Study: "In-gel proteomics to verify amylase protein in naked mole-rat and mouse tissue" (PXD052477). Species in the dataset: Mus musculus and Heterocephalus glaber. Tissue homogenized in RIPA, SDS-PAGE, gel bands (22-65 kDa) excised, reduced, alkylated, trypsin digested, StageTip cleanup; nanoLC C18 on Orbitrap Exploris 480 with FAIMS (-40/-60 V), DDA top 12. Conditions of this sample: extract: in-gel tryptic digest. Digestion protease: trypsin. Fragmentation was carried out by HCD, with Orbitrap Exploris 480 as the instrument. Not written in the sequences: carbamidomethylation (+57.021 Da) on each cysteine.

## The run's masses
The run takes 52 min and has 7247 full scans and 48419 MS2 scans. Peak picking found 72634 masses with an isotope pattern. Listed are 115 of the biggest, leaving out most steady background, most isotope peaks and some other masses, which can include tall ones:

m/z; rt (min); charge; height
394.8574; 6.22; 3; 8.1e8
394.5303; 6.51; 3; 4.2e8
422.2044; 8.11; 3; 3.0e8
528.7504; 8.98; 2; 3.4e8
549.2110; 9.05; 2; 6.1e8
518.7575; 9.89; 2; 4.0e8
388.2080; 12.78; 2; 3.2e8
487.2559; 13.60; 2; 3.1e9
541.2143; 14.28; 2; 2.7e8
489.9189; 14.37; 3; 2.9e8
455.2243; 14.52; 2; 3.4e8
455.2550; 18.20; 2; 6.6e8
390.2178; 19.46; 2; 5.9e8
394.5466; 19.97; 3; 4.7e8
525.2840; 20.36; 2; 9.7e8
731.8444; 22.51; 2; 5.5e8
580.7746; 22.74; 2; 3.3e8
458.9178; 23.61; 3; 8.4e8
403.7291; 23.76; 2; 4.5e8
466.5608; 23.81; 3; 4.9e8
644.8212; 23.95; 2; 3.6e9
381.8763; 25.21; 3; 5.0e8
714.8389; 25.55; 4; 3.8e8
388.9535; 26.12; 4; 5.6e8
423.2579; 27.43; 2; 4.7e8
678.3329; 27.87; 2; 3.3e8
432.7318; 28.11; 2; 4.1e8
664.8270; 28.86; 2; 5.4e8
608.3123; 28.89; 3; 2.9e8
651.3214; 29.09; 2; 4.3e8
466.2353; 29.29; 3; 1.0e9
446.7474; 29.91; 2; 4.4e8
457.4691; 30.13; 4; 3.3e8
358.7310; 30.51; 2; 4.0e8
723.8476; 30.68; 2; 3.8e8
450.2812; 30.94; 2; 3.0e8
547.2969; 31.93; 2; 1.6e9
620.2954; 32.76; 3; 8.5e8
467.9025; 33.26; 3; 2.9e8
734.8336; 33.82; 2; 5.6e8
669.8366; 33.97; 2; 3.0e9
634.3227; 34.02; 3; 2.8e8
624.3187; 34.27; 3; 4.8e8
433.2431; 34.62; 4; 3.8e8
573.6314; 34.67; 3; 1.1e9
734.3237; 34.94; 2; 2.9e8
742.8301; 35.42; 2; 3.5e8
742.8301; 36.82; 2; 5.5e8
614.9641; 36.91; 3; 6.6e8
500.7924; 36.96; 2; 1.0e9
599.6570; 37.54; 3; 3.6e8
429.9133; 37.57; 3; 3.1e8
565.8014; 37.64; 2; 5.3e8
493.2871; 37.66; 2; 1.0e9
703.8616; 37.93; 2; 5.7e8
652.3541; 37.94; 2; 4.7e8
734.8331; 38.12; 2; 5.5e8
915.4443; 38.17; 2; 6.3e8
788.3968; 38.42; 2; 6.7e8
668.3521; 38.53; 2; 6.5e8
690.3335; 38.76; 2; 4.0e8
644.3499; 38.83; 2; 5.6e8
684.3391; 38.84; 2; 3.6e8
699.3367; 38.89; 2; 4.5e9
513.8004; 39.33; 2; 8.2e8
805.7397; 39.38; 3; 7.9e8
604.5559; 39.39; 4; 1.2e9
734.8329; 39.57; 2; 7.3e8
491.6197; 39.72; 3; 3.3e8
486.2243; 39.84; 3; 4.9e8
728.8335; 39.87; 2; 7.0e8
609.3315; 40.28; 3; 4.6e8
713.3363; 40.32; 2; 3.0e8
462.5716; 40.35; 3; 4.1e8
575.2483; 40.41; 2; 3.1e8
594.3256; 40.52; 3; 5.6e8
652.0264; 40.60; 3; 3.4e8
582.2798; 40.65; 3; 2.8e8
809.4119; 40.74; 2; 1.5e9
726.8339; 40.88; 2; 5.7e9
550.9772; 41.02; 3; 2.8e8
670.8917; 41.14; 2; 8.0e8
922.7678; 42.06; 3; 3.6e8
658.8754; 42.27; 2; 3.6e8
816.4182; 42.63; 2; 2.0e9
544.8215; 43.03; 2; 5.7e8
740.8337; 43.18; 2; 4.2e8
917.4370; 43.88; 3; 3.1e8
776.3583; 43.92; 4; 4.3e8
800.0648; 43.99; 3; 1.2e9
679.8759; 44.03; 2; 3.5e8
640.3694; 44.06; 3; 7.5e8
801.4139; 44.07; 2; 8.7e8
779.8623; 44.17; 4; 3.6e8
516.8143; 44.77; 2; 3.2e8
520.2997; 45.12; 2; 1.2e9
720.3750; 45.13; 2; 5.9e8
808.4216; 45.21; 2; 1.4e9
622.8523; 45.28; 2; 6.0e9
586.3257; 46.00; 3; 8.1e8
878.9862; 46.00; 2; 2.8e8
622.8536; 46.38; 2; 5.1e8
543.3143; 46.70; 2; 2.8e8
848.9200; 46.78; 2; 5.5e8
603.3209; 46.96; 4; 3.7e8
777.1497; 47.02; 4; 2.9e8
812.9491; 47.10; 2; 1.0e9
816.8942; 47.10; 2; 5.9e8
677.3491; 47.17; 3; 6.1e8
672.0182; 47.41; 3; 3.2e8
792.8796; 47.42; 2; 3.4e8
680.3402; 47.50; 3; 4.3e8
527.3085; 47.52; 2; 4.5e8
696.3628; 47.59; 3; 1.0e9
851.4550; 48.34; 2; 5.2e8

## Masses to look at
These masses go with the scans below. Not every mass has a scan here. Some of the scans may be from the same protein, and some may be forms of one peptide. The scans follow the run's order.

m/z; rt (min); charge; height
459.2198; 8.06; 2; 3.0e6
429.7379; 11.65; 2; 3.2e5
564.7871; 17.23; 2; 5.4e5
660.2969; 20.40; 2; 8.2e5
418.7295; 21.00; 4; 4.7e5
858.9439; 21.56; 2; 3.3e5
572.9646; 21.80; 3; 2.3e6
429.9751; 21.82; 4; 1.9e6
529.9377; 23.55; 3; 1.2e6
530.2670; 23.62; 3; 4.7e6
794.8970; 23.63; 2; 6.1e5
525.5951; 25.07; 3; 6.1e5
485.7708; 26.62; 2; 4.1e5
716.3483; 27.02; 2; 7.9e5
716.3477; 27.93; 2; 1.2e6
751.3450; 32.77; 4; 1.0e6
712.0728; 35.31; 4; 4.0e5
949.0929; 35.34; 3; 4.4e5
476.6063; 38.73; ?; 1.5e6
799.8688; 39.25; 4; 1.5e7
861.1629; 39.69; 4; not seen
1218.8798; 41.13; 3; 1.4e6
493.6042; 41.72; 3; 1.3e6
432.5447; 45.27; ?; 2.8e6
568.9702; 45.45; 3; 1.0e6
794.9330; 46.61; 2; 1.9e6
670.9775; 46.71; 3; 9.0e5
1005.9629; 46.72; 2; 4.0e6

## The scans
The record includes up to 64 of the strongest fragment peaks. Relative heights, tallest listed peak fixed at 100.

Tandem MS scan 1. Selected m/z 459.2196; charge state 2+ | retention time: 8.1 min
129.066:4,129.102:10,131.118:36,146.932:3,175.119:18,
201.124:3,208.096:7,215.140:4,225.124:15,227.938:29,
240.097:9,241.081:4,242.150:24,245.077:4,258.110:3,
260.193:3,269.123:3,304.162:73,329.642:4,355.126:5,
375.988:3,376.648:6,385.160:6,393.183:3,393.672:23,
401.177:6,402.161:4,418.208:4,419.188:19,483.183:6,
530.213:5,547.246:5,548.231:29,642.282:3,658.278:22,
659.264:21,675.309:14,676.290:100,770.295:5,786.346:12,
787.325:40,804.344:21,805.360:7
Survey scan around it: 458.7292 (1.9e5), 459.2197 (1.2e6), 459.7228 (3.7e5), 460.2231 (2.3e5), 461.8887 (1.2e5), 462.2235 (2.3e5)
Fragment ions: 175.119 is y1 +R; 304.162 is y2 +E; 419.188 is y3 +N[Deamidated]; 548.231 is y4 +E; 676.290 is y5 +Q; 804.344 is y6 +Q; 242.150 is b2 +LQ; 401.177 is y3-H2O; 402.161 is y3-NH3; 658.278 is y5-H2O; 659.264 is y5-NH3; 329.642 is y5-H2O++; 787.325 is y6-NH3; 393.672 is y6-H2O++; 225.124 is b2-NH3; 240.097 is internal-QE-H2O; 245.077 is internal-EN[Deamidated]; 258.110 is internal-QE
Best hit: LQQEN[Deamidated]ER
Match probability: 0.99
Protein: cAMP-dependent protein kinase type II-beta regulatory subunit (Prkar2b, P31324, Mus musculus)

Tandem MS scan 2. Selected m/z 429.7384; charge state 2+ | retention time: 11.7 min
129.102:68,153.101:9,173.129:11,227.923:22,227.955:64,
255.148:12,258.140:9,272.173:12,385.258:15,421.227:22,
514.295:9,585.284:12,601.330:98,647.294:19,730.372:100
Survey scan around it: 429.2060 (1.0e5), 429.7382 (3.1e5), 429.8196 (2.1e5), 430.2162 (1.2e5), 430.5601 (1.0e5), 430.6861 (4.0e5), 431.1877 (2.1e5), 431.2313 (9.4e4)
Fragment ions: 272.173 is y2 +PR; 385.258 is y3 +L; 514.295 is y4 +E; 601.330 is y5 +S; 730.372 is y6 +E; 255.148 is y2-NH3; 421.227 is p-NH3++
Best hit: KESELPR
Match probability: 0.99
Protein: Polymerase delta-interacting protein 3 (Poldip3, Q8BG81, Mus musculus)

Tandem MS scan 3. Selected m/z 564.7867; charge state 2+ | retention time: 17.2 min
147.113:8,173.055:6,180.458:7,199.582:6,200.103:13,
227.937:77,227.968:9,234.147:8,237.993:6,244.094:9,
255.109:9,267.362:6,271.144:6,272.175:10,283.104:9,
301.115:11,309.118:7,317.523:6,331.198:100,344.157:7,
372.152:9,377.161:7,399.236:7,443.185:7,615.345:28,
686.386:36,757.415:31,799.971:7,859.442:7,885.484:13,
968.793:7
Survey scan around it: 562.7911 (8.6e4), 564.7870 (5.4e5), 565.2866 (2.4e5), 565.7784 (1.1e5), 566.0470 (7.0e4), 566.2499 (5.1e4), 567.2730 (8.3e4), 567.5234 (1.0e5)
Fragment ions: 147.113 is y1 +K; 234.147 is y2 +S; 331.198 is y3 +P; 615.345 is y7; 686.386 is y8 +A; 757.415 is y9 +A; 885.484 is y11 +GA; 173.055 is b2 +GD; 244.094 is b3 +A; 301.115 is b4 +G; 372.152 is b5 +A; 443.185 is b6 +A; 283.104 is b4-H2O; 344.157 is a5; 200.103 is internal-AGA
Best hit: GDAGAAAGGGIPSK
Match probability: 0.99
Protein: cAMP-dependent protein kinase type II-beta regulatory subunit (Prkar2b, P31324, Mus musculus)

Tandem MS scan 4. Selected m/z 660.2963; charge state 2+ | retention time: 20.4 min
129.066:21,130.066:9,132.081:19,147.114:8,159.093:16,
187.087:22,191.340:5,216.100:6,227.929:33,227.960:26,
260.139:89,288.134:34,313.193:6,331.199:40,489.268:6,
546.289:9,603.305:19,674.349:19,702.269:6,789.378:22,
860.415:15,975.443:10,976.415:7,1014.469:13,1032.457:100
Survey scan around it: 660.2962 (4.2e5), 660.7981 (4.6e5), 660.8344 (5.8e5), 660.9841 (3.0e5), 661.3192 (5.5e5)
Fragment ions: 147.114 is y1 +K; 331.199 is y3 +PS; 489.268 is y5 +GT; 546.289 is y6 +G; 603.305 is y7 +G; 674.349 is y8 +A; 789.378 is y9 +D; 860.415 is y10 +A; 975.443 is y11 +D; 1032.457 is y12 +G; 288.134 is b2 +TW; 313.193 is y3-H2O; 260.139 is a2; 129.066 is internal-AG; 216.100 is internal-GGT; 159.093 is imm(W)
Best hit: TWGDADAGGGTPSK
Match probability: 0.99
Protein: cAMP-dependent protein kinase type II-beta regulatory subunit (PRKAR2B, G5C2D5, Heterocephalus glaber)

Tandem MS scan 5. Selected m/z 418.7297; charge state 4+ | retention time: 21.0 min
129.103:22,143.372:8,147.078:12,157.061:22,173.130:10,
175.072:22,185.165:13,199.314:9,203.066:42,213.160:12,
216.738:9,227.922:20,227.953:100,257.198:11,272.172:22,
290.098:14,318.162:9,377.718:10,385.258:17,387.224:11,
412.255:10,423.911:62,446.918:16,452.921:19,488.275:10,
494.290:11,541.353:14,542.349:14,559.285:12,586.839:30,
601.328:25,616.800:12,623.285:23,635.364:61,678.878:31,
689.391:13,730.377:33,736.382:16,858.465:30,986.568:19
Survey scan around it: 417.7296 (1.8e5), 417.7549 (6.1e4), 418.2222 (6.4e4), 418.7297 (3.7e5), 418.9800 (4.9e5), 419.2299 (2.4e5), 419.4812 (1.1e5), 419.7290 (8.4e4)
Compared with scan 2, this peptide measures about 813.43 Da heavier. Shared peaks include scan 2's y2, y3, y5 and y6.
Fragment ions: 272.172 is y2 +PR; 385.258 is y3 +L; 601.328 is y5 +SE; 730.377 is y6 +E; 858.465 is y7 +K; 986.568 is y8 +K; 586.839 is y10++ +SV; 635.364 is y11++ +P; 423.911 is y11+++; 678.878 is y12++ +S; 452.921 is y12+++; 736.382 is y13++ +D; 173.130 is a2; 175.072 is internal-SD-CO; 203.066 is internal-SD; 257.198 is internal-KK; 290.098 is internal-SDS; 412.255 is internal-PSVK
Best hit: LSDSPSVKKESELPR
Match probability: 0.99
Protein: Polymerase delta-interacting protein 3 (Poldip3, Q8BG81, Mus musculus)

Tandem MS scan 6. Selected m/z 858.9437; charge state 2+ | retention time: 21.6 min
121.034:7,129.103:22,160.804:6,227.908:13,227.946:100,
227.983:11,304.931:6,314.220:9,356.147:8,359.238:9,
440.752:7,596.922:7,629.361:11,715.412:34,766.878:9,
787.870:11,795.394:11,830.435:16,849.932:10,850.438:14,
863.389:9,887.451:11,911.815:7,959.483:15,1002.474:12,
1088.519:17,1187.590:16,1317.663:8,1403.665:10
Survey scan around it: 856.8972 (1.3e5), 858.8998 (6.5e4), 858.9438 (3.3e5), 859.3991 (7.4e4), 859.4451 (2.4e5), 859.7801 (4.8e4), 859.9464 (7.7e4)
Fragment ions: 359.238 is y3 +IAR; 715.412 is y7; 830.435 is y8 +N[Deamidated]; 959.483 is y9 +E; 1088.519 is y10 +E; 1187.590 is y11 +V; 1403.665 is y13 +SE; 314.220 is b3 +KGK; 629.361 is b6 +SEV; 887.451 is b8 +EE; 1002.474 is b9 +N[Deamidated]; 849.932 is p-H2O++; 850.438 is p-NH3++
Best hit: KGKSEVEEN[Deamidated]GAVEIAR
Match probability: 0.90
Protein: cAMP-dependent protein kinase type II-beta regulatory subunit (Prkar2b, P31324, Mus musculus)

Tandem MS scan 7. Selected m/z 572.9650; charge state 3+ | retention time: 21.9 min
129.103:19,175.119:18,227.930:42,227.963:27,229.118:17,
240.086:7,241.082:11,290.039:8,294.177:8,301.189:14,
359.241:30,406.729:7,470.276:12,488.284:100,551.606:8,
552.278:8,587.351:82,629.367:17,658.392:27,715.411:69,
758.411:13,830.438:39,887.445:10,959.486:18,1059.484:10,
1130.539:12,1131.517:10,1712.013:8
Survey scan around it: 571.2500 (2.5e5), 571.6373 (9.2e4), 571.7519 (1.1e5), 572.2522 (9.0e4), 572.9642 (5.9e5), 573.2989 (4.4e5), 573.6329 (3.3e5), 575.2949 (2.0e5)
The same neutral mass as scan 6, in a different charge state and at about the same time. Shared peaks include scan 6's b6, b8, y3, y7, y8 and y9.
Fragment ions: 175.119 is y1 +R; 359.241 is y3 +IA; 488.284 is y4 +E; 587.351 is y5 +V; 294.177 is y5++; 658.392 is y6 +A; 715.411 is y7 +G; 830.438 is y8 +N[Deamidated]; 959.486 is y9 +E; 629.367 is b6; 758.411 is b7 +E; 887.445 is b8 +E; 1059.484 is b10 +N[Deamidated]G; 1130.539 is b11 +A; 470.276 is y4-H2O; 229.118 is internal-EV
Best hit: KGKSEVEEN[Deamidated]GAVEIAR
Match probability: 0.99
Protein: cAMP-dependent protein kinase type II-beta regulatory subunit (Prkar2b, P31324, Mus musculus)

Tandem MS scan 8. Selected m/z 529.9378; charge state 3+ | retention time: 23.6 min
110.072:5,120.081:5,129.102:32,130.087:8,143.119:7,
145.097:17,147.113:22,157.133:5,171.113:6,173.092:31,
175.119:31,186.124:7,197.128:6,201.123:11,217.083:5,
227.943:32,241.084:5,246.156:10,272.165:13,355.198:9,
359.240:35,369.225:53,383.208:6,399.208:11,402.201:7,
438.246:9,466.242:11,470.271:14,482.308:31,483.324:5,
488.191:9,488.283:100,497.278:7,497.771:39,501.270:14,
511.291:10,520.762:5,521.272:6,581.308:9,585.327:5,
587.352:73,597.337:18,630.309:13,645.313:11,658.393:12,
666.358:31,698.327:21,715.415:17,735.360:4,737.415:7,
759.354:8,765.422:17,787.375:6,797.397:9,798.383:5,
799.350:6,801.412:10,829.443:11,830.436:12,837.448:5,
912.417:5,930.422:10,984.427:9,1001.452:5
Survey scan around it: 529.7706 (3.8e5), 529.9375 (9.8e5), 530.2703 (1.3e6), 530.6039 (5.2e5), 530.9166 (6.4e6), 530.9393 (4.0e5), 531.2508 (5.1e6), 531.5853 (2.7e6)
Against scan 7, the neutral mass is about 129.08 Da lighter. The peaks in common include that scan's y1, y3, y4, y5, y6 and y7. Shifted by that mass: that scan's b10 to 930.422 (b9 here), b11 to 1001.452 (b10 here).
Fragment ions: 175.119 is y1 +R; 246.156 is y2 +A; 359.240 is y3 +I; 488.283 is y4 +E; 587.352 is y5 +V; 658.393 is y6 +A; 715.415 is y7 +G; 829.443 is y8 +N; 186.124 is b2 +GK; 402.201 is b4 +SE; 501.270 is b5 +V; 630.309 is b6 +E; 759.354 is b7 +E; 930.422 is b9 +NG; 1001.452 is b10 +A; 470.271 is y4-H2O; 912.417 is b9-H2O; 984.427 is b10-NH3
Best hit: GKSEVEENGAVEIAR
Match probability: 0.99
Protein: cAMP-dependent protein kinase type II-beta regulatory subunit (Prkar2b, P31324, Mus musculus)

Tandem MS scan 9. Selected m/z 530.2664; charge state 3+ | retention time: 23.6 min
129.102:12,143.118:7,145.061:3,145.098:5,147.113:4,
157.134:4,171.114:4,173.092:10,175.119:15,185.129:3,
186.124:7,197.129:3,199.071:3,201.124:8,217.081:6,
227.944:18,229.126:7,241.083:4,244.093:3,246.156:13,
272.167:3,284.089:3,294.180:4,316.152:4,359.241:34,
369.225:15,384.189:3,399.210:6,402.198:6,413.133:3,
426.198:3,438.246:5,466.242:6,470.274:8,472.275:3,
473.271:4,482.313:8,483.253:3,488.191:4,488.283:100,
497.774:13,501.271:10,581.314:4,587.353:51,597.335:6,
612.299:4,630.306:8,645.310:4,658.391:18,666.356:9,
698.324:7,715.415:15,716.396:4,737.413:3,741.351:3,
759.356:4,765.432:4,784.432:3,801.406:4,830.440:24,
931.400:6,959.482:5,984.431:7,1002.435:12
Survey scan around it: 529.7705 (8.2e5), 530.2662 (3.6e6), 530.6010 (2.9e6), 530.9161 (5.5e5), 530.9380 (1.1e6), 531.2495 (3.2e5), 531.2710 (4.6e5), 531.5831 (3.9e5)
Against scan 8, the neutral mass is about 0.99 Da heavier. Shared peaks include that scan's b7, y1, y2, y3, y4, y5, y6 and y7. Moved by the same mass: that scan's b9 to 931.400, b10 to 1002.435, y8 to 830.440.
Fragment ions: 175.119 is y1 +R; 246.156 is y2 +A; 359.241 is y3 +I; 488.283 is y4 +E; 587.353 is y5 +V; 294.180 is y5++; 658.391 is y6 +A; 715.415 is y7 +G; 830.440 is y8 +N[Deamidated]; 959.482 is y9 +E; 186.124 is b2 +GK; 402.198 is b4 +SE; 501.271 is b5 +V; 630.306 is b6 +E; 759.356 is b7 +E; 931.400 is b9 +N[Deamidated]G; 1002.435 is b10 +A; 229.126 is y2-NH3; 470.274 is y4-H2O; 384.189 is b4-H2O; 483.253 is b5-H2O; 612.299 is b6-H2O; 741.351 is b7-H2O; 984.431 is b10-H2O; 473.271 is a5; 143.118 is internal-AV-CO; 157.134 is internal-IA-CO; 171.114 is internal-AV; 185.129 is internal-IA; 199.071 is internal-SE-H2O; 217.081 is internal-SE; 244.093 is internal-N[Deamidated]GA; 316.152 is internal-SEV
Best hit: GKSEVEEN[Deamidated]GAVEIAR
Match probability: 0.95
Protein: cAMP-dependent protein kinase type II-beta regulatory subunit (Prkar2b, P31324, Mus musculus)

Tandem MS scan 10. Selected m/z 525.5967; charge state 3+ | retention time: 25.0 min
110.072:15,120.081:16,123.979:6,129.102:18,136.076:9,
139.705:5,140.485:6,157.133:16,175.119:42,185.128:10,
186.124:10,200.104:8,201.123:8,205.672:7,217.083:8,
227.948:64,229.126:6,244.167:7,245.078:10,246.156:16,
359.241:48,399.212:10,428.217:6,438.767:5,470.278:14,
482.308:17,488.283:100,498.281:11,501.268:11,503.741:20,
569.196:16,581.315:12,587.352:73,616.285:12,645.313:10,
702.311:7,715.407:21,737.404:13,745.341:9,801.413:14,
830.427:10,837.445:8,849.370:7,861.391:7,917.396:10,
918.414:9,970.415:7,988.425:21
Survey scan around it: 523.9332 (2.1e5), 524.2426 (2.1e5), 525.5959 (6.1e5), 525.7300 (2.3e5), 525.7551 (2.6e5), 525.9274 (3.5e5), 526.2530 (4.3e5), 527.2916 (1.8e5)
Fragment ions: 175.119 is y1 +R; 246.156 is y2 +A; 359.241 is y3 +I; 488.283 is y4 +E; 587.352 is y5 +V; 715.407 is y7 +GA; 186.124 is b2 +GK; 501.268 is b5 +SEV; 745.341 is b7 +DE; 917.396 is b9 +N[Deamidated]G; 988.425 is b10 +A; 229.126 is y2-NH3; 470.278 is y4-H2O; 970.415 is b10-H2O; 157.133 is internal-IA-CO; 185.128 is internal-IA; 217.083 is internal-SE; 245.078 is internal-DE
Best hit: GKSEVDEN[Deamidated]GAVEIAR
Match probability: 0.98
Protein: cAMP-dependent protein kinase type II-beta regulatory subunit (PRKAR2B, G5C2D5, Heterocephalus glaber)

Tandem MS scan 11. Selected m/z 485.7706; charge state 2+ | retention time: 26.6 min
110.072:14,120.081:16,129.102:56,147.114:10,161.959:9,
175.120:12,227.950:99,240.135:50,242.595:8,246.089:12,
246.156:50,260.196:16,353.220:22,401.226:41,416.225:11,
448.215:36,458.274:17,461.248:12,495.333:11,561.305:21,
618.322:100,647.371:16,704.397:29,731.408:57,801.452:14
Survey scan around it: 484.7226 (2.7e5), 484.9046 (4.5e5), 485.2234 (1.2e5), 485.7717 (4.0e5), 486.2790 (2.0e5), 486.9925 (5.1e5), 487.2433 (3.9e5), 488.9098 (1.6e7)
Fragment ions: 175.120 is y1 +R; 246.156 is y2 +A; 448.215 is y4 +SD; 561.305 is y5 +L; 618.322 is y6 +G; 731.408 is y7 +I; 240.135 is b2 +[Gln->pyro-Glu]-QK; 353.220 is b3 +I
Best hit: [Gln->pyro-Glu]-QKIGLSDAR
Match probability: 0.99
Protein: Polymerase delta-interacting protein 3 (Poldip3, Q8BG81, Mus musculus)

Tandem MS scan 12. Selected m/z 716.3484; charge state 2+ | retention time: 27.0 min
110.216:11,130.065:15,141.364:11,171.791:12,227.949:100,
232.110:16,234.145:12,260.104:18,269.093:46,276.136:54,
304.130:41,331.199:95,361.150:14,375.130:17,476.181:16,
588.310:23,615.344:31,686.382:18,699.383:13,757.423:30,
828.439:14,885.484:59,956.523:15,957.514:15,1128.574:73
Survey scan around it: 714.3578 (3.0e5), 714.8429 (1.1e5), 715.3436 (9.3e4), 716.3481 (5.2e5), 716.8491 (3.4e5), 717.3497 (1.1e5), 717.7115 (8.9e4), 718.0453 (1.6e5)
Relative to scan 3, the neutral mass is about 303.12 Da heavier. Recurring here: scan 3's y2, y3, y7, y8, y9 and y11. Shifted by that mass: that scan's b2 to 476.181 (b4 here).
Fragment ions: 234.145 is y2 +SK; 331.199 is y3 +P; 615.344 is y7; 686.382 is y8 +A; 757.423 is y9 +A; 885.484 is y11 +GA; 956.523 is y12 +A; 1128.574 is y14 +GD; 304.130 is b2 +TW[Oxidation]; 361.150 is b3 +G; 476.181 is b4 +D; 276.136 is a2; 232.110 is internal-W[Oxidation]G-CO; 260.104 is internal-W[Oxidation]G; 375.130 is internal-W[Oxidation]GD
Best hit: TW[Oxidation]GDAGAAAGGGIPSK
Match probability: 0.75
Protein: cAMP-dependent protein kinase type II-beta regulatory subunit (Prkar2b, P31324, Mus musculus), if the peptide is right

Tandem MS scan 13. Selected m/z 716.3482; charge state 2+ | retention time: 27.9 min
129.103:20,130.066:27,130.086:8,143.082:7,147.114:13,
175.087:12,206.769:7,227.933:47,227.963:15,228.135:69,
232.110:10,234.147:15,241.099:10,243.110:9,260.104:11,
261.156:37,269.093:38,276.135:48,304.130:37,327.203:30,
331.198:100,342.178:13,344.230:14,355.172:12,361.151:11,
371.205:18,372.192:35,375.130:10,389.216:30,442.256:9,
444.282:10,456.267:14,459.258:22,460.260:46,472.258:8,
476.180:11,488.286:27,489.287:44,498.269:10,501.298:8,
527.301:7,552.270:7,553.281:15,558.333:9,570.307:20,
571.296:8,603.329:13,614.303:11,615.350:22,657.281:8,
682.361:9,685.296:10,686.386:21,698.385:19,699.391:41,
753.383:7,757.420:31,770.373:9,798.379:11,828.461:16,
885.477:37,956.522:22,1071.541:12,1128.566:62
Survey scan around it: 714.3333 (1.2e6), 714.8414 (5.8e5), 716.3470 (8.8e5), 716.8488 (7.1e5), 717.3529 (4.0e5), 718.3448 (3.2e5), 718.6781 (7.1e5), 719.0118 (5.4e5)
Relative to scan 3, this peptide measures about 303.12 Da heavier. Recurring here: that scan's y1, y2, y3, y7, y8, y9 and y11. Moved by the same mass: that scan's b2 to 476.180 (b4 here).
Fragment ions: 147.114 is y1 +K; 234.147 is y2 +S; 331.198 is y3 +P; 444.282 is y4 +I; 501.298 is y5 +G; 558.333 is y6 +G; 615.350 is y7 +G; 686.386 is y8 +A; 757.420 is y9 +A; 828.461 is y10 +A; 885.477 is y11 +G; 956.522 is y12 +A; 1071.541 is y13 +D; 1128.566 is y14 +G; 304.130 is b2 +TW[Oxidation]; 361.151 is b3 +G; 476.180 is b4 +D; 129.103 is y1-H2O; 130.086 is y1-NH3; 276.135 is a2; 228.135 is internal-GGI; 243.110 is internal-AGGG; 375.130 is internal-W[Oxidation]GD
Best hit: TW[Oxidation]GDAGAAAGGGIPSK
Match probability: 0.75
Protein: cAMP-dependent protein kinase type II-beta regulatory subunit (Prkar2b, P31324, Mus musculus), if the peptide is right

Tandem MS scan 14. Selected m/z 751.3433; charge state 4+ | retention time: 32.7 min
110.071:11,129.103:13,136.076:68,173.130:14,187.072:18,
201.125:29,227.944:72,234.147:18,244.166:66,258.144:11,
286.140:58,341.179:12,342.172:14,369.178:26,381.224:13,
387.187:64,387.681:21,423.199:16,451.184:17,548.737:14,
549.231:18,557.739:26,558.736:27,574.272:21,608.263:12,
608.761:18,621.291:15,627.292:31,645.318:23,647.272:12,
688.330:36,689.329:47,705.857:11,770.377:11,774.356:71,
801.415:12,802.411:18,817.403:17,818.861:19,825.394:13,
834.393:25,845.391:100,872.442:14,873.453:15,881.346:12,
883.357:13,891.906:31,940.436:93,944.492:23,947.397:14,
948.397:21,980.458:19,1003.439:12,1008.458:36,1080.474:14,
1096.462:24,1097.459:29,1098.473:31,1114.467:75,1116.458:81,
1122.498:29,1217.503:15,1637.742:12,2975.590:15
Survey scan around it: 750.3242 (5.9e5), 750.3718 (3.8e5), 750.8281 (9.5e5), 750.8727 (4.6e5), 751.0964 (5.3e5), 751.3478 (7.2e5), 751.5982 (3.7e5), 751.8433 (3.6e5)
Fragment ions: 244.166 is y2 +PK; 381.224 is y3 +H; 834.393 is y14++; 891.906 is y15++ +D; 940.436 is y16++ +P; 627.292 is y16+++; 574.272 is b5; 645.318 is b6 +A; 774.356 is b7 +E; 387.681 is b7++; 845.391 is b8 +A; 423.199 is b8++; 1008.458 is b9 +Y; 129.103 is y1-H2O; 825.394 is y14-H2O++; 980.458 is a9; 258.144 is internal-ASV; 110.071 is imm(H); 136.076 is imm(Y)
Best hit: RASVCAEAYN[Deamidated]PDEEEDDAESRIIHPK
Match probability: 0.20
Close rivals: RASVCAEAYNPDEEEDDAESRIIHPK isolated at M+1, probability 0.15
Protein: cAMP-dependent protein kinase type II-beta regulatory subunit (Prkar2b, P31324, Mus musculus), if the peptide is right

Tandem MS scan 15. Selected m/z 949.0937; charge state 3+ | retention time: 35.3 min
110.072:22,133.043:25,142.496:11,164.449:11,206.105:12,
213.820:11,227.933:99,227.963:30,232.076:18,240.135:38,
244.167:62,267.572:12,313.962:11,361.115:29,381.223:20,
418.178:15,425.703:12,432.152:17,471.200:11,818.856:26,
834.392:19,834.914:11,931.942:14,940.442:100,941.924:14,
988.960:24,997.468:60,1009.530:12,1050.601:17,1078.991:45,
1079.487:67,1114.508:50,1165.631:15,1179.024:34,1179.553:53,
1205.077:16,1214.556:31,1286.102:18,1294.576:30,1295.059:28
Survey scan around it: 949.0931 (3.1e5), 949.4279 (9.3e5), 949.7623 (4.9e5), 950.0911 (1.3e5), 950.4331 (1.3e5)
Fragment ions: 244.167 is y2 +PK; 381.223 is y3 +H; 1050.601 is y9; 1165.631 is y10 +D; 834.392 is y14++; 940.442 is y16++ +PD; 997.468 is y17++ +N; 1078.991 is y18++ +Y; 1114.508 is y19++ +A; 1179.024 is y20++ +E; 1214.556 is y21++ +A; 1294.576 is y22++ +C; 418.178 is b4; 931.942 is y16-NH3++; 988.960 is y17-NH3++; 240.135 is b3-H2O; 471.200 is b5-H2O; 232.076 is internal-CA; 361.115 is internal-CAE; 432.152 is internal-CAEA; 110.072 is imm(H); 133.043 is imm(C(cam)); 1079.487 is y18++ M+1
Best hit: ASVCAEAYNPDEEEDDAESRIIHPK
Match probability: 0.99
Protein: cAMP-dependent protein kinase type II-beta regulatory subunit (Prkar2b, P31324, Mus musculus)

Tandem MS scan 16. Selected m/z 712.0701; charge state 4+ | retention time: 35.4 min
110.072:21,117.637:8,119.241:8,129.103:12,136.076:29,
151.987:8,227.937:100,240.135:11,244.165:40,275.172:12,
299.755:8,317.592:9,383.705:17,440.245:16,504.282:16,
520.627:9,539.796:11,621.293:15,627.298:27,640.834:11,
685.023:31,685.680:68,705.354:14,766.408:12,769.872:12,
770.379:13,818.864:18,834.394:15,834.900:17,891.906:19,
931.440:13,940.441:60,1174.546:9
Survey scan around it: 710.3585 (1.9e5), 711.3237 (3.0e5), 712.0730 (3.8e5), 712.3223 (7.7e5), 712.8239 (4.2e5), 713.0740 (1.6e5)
Same neutral mass as scan 15, in a different charge state and at about the same time. Recurring here: that scan's y2, y14++ and y16++.
Fragment ions: 244.165 is y2 +PK; 640.834 is y11++; 705.354 is y12++ +E; 769.872 is y13++ +E; 834.394 is y14++ +E; 891.906 is y15++ +D; 940.441 is y16++ +P; 627.298 is y16+++; 129.103 is y1-H2O; 931.440 is y16-H2O++; 240.135 is b3-H2O; 110.072 is imm(H); 136.076 is imm(Y); 770.379 is y13++ M+1; 834.900 is y14++ M+1
Best hit: ASVCAEAYNPDEEEDDAESRIIHPK
Match probability: 0.90
Protein: cAMP-dependent protein kinase type II-beta regulatory subunit (Prkar2b, P31324, Mus musculus)

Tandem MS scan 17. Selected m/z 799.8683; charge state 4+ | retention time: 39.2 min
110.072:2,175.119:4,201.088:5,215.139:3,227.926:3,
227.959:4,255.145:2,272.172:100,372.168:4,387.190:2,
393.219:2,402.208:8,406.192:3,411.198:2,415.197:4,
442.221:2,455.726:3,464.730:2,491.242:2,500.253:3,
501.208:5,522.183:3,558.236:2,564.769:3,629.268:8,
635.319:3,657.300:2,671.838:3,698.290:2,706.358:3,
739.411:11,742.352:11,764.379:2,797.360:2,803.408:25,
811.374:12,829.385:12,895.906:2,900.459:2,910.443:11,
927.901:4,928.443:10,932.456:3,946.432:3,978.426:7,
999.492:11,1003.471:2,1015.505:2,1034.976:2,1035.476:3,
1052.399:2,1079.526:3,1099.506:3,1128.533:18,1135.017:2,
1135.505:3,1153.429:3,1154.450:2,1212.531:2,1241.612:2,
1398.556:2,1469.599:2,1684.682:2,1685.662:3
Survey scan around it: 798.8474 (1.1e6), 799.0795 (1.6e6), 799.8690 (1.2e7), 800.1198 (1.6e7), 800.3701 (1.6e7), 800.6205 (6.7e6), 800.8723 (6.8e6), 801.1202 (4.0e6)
Fragment ions: 175.119 is y1 +R; 272.172 is y2 +P; 797.360 is y6; 910.443 is y7 +L; 455.726 is y7++; 491.242 is y8++ +A; 255.145 is y2-NH3
Best hit: CDGVGRCVGNYDNRGSFGELALM[Oxidation]YNTPR isolated at M+2
Match probability: 0.55
Protein: cAMP-dependent protein kinase type II-beta regulatory subunit (Prkar2b, P31324, Mus musculus), if the peptide is right

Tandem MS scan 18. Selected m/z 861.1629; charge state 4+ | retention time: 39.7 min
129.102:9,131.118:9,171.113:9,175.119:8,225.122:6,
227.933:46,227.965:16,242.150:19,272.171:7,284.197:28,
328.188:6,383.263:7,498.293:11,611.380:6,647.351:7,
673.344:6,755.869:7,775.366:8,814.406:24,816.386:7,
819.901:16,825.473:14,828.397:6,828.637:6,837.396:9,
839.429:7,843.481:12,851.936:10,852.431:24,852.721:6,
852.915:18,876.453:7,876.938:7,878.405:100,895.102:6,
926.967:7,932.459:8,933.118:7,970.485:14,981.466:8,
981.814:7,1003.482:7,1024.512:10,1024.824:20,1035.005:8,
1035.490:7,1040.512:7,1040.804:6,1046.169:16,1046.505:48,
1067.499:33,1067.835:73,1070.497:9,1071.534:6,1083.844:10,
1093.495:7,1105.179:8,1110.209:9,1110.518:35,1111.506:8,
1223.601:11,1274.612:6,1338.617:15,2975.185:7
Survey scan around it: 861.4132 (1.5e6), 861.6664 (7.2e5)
Fragment ions: 175.119 is y1 +R; 647.351 is y6; 755.869 is y13++; 819.901 is y14++ +Q; 876.453 is y15++ +L; 926.967 is y16++ +T; 970.485 is y17++ +S; 1035.005 is y18++ +E; 932.459 is y24+++; 981.466 is y25+++ +M[Oxidation]; 1067.499 is y27+++ +EE; 242.150 is b2 +LQ; 225.122 is b2-NH3; 1067.835 is y27+++ M+1
Best hit: LQEEM[Oxidation]LQREEAESTLQSYRQDVDNASLSR
Match probability: 0.90
Protein: Vimentin (Vim, E3VX82, Heterocephalus glaber)

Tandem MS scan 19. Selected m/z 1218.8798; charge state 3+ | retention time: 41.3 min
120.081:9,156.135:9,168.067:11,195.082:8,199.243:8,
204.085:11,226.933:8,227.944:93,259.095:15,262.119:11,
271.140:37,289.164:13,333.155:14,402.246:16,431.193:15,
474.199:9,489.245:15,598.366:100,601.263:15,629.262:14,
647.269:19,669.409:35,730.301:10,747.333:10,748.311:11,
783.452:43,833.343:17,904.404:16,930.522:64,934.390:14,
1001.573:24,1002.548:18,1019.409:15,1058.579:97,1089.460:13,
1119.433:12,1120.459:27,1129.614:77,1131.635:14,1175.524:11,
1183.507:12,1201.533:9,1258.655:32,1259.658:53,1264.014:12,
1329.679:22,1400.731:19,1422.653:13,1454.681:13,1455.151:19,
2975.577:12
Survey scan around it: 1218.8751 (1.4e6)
Fragment ions: 289.164 is y2 +NR; 402.246 is y3 +I; 598.366 is y5 +PV; 669.409 is y6 +A; 783.452 is y7 +N; 930.522 is y8 +F; 1001.573 is y9 +A; 1058.579 is y10 +G; 1129.614 is y11 +A; 1258.655 is y12 +E; 1329.679 is y13 +A; 1400.731 is y14 +A; 271.140 is b3 +GVN; 489.245 is b5 +FA; 747.333 is b7 +EE; 1201.533 is y23-NH3++; 601.263 is b6-NH3; 730.301 is b7-NH3; 259.095 is internal-EE; 262.119 is internal-NF; 333.155 is internal-NFA; 120.081 is imm(F); 1259.658 is y12 M+1
Best hit: GVNFAEEPM[Oxidation]RSDSENGEEEEAAEAGAFNAPVINR isolated at M+2
Match probability: 0.80
Close rivals: GVNFAEEPM[Oxidation]RSDSEN[Deamidated]GEEEEAAEAGAFNAPVINR isolated at M+1, probability 0.05
Deamidation and a 13C precursor both add about 1 Da.
Protein: cAMP-dependent protein kinase type II-beta regulatory subunit (Prkar2b, P31324, Mus musculus)

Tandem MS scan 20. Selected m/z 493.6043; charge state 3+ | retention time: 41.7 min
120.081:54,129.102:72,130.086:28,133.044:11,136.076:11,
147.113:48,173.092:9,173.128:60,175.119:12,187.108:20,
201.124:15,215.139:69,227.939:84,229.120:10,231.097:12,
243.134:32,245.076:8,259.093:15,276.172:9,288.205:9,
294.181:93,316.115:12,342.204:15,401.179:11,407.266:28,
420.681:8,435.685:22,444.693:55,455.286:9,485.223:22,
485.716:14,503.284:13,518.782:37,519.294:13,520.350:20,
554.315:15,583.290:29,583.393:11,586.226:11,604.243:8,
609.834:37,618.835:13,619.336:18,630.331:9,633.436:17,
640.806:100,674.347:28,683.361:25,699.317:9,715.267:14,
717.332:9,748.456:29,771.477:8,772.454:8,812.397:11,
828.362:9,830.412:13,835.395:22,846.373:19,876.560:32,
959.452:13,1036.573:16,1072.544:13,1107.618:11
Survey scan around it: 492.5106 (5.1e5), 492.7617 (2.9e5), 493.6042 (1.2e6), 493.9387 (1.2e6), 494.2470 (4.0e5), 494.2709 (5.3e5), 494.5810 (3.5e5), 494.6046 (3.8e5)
Fragment ions: 147.113 is y1 +K; 294.181 is y2 +F; 407.266 is y3 +L; 520.350 is y4 +L; 633.436 is y5 +I; 748.456 is y6 +D; 876.560 is y7 +K; 1036.573 is y8 +C; 1107.618 is y9 +A; 554.315 is y9++; 618.835 is y10++ +E; 683.361 is y11++ +Q[Deamidated]; 243.134 is b2 +LQ[Deamidated]; 846.373 is b7; 959.452 is b8 +I; 1072.544 is b9 +L; 129.102 is y1-H2O; 130.086 is y1-NH3; 276.172 is y2-H2O; 609.834 is y10-H2O++; 674.347 is y11-H2O++; 586.226 is b5-NH3; 828.362 is b7-H2O; 215.139 is a2; 201.124 is internal-DI-CO; 229.120 is internal-DI; 231.097 is internal-Q[Deamidated]E-CO; 259.093 is internal-Q[Deamidated]E; 342.204 is internal-DIL; 455.286 is internal-DILL; 120.081 is imm(F); 133.044 is imm(C(cam)); 619.336 is y10++ M+1
Best hit: LQ[Deamidated]EACKDILLFK
Match probability: 0.99
Protein: cAMP-dependent protein kinase type II-beta regulatory subunit (Prkar2b, P31324, Mus musculus) (or a close relative)

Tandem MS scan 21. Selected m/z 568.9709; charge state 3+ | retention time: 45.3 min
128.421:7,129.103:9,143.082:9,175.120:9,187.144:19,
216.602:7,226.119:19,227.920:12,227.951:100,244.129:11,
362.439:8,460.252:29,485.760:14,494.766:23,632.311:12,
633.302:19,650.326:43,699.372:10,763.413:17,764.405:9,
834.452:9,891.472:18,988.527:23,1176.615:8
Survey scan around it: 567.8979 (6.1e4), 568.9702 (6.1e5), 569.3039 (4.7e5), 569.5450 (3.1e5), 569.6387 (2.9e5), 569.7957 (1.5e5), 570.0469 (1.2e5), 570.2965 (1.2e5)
Fragment ions: 175.120 is y1 +R; 460.252 is y4 +GLD; 650.326 is y5 +W[Trp->Kynurenin]; 763.413 is y6 +L; 834.452 is y7 +A; 891.472 is y8 +G; 988.527 is y9 +P; 494.766 is y9++; 1176.615 is y11 +TS; 143.082 is b2 +AA; 244.129 is b3 +T; 632.311 is y5-H2O; 633.302 is y5-NH3; 485.760 is y9-H2O++; 226.119 is b3-H2O; 699.372 is b8-H2O
Best hit: AATITATSPGALW[Trp->Kynurenin]GLDR
Match probability: 0.90
Protein: cAMP-dependent protein kinase type II-beta regulatory subunit (Prkar2b, P31324, Mus musculus)

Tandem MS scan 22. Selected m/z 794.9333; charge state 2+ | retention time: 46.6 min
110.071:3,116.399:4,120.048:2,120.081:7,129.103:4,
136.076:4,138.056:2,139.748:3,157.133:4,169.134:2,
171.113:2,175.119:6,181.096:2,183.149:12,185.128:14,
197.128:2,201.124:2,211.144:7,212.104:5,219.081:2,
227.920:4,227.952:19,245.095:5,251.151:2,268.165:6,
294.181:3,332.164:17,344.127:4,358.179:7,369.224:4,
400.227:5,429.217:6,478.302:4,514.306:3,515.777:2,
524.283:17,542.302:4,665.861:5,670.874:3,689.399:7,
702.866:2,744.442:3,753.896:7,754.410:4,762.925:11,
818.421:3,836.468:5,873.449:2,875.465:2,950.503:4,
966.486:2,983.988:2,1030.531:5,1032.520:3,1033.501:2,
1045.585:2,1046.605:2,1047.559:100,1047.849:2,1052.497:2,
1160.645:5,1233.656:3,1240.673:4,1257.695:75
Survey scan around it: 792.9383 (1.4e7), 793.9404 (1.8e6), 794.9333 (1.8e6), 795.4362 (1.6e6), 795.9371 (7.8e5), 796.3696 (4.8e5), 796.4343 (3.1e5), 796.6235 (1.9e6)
Fragment ions: 175.119 is y1 +R; 689.399 is y6; 836.468 is y7 +F; 950.503 is y8 +N; 1047.559 is y9 +P; 524.283 is y9++; 1160.645 is y10 +L; 1257.695 is y11 +P; 702.866 is y12++ +M[Oxidation]; 185.128 is b2 +IA; 332.164 is b3 +M[Oxidation]; 429.217 is b4 +P; 542.302 is b5 +L; 1030.531 is y9-NH3; 1240.673 is y11-NH3; 670.874 is y12-CH4SO++; 268.165 is b3-CH4SO; 478.302 is b5-CH4SO; 157.133 is a2; 514.306 is a5; 762.925 is p-CH4SO++; 183.149 is internal-PL-CO; 201.124 is internal-SL; 211.144 is internal-PL; 212.104 is internal-PN; 219.081 is internal-AM[Oxidation]; 245.095 is internal-M[Oxidation]P; 358.179 is internal-M[Oxidation]PL; 120.081 is imm(F)
Best hit: IAM[Oxidation]PLPNFSSLNLR
Match probability: 0.99
Protein: Vimentin (Vim, E3VX82, Heterocephalus glaber)

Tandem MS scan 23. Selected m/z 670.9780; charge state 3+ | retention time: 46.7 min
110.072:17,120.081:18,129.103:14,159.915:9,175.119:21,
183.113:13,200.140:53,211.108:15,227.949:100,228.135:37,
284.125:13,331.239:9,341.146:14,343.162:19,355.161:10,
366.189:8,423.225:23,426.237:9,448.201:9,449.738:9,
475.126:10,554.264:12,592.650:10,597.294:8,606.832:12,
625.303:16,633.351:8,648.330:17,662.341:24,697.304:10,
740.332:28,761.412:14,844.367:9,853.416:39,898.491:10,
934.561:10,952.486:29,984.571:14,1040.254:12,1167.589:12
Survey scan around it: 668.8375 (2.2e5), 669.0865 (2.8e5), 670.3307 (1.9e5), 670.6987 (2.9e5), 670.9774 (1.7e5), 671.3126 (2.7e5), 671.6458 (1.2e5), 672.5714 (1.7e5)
Fragment ions: 423.225 is y3 +FEK; 554.264 is y4 +M; 625.303 is y5 +A; 740.332 is y6 +D; 853.416 is y7 +L; 952.486 is y8 +V; 228.135 is b2 +NL; 343.162 is b3 +D; 129.103 is y1-H2O; 211.108 is b2-NH3; 200.140 is a2; 355.161 is internal-PEQ; 120.081 is imm(F)
Best hit: NLDPEQM[Oxidation]SQVLDAMFEK
Match probability: 0.99
Protein: cAMP-dependent protein kinase type II-beta regulatory subunit (Prkar2b, P31324, Mus musculus)

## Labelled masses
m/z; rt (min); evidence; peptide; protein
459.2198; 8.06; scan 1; LQQEN[Deamidated]ER; Prkar2b
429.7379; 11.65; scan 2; KESELPR; Poldip3
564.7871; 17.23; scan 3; GDAGAAAGGGIPSK; Prkar2b
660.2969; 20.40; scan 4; TWGDADAGGGTPSK; PRKAR2B
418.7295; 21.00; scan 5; LSDSPSVKKESELPR; Poldip3
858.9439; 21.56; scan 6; KGKSEVEEN[Deamidated]GAVEIAR; Prkar2b
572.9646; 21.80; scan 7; KGKSEVEEN[Deamidated]GAVEIAR; Prkar2b
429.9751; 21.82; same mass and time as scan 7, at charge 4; KGKSEVEEN[Deamidated]GAVEIAR; Prkar2b
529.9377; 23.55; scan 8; GKSEVEENGAVEIAR; Prkar2b
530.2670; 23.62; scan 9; GKSEVEEN[Deamidated]GAVEIAR; Prkar2b
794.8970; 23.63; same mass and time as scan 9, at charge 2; GKSEVEEN[Deamidated]GAVEIAR; Prkar2b
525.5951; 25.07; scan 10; GKSEVDEN[Deamidated]GAVEIAR; PRKAR2B
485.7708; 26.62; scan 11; [Gln->pyro-Glu]-QKIGLSDAR; Poldip3
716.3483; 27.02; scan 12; TW[Oxidation]GDAGAAAGGGIPSK (uncertain); Prkar2b, if the peptide is right
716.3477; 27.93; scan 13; TW[Oxidation]GDAGAAAGGGIPSK (uncertain); Prkar2b, if the peptide is right
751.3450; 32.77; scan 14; RASVCAEAYN[Deamidated]PDEEEDDAESRIIHPK (only a guess); Prkar2b, if the peptide is right
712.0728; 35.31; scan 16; ASVCAEAYNPDEEEDDAESRIIHPK; Prkar2b
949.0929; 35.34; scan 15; ASVCAEAYNPDEEEDDAESRIIHPK; Prkar2b
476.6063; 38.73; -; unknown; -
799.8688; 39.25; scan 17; CDGVGRCVGNYDNRGSFGELALM[Oxidation]YNTPR isolated at M+2 (uncertain); Prkar2b, if the peptide is right
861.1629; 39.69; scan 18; LQEEM[Oxidation]LQREEAESTLQSYRQDVDNASLSR; Vim
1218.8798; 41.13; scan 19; GVNFAEEPM[Oxidation]RSDSENGEEEEAAEAGAFNAPVINR isolated at M+2 (uncertain); Prkar2b
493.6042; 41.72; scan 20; LQ[Deamidated]EACKDILLFK; Prkar2b (or a close relative)
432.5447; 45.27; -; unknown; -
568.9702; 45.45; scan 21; AATITATSPGALW[Trp->Kynurenin]GLDR; Prkar2b
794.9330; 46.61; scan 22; IAM[Oxidation]PLPNFSSLNLR; Vim
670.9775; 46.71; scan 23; NLDPEQM[Oxidation]SQVLDAMFEK; Prkar2b
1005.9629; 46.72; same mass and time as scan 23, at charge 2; NLDPEQM[Oxidation]SQVLDAMFEK; Prkar2b

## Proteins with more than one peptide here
- Scans 1, 3, 6, 7, 8, 9, 15, 16, 19, 20, 21 and 23: 9 peptides of cAMP-dependent protein kinase type II-beta regulatory subunit (Prkar2b, P31324, Mus musculus). These scans cover residues 39-45, 59-106, 111-135, 143-171, 231-247 and 326-341 of its 416 residues. 1 of the peptides could also come from a close relative. Scans 12, 13, 14 and 17 may belong here too.
- Scans 2, 5 and 11: 3 peptides of Polymerase delta-interacting protein 3 (Poldip3, Q8BG81, Mus musculus). These scans cover residues 58-66 and 365-379 of its 420 residues.
- Scans 4 and 10: 2 peptides of cAMP-dependent protein kinase type II-beta regulatory subunit (PRKAR2B, G5C2D5, Heterocephalus glaber). These scans cover residues 57-70 and 328-342 of its 417 residues.
- Scans 18 and 22: 2 peptides of Vimentin (Vim, E3VX82, Heterocephalus glaber). These scans cover residues 189-217 and 411-424 of its 466 residues.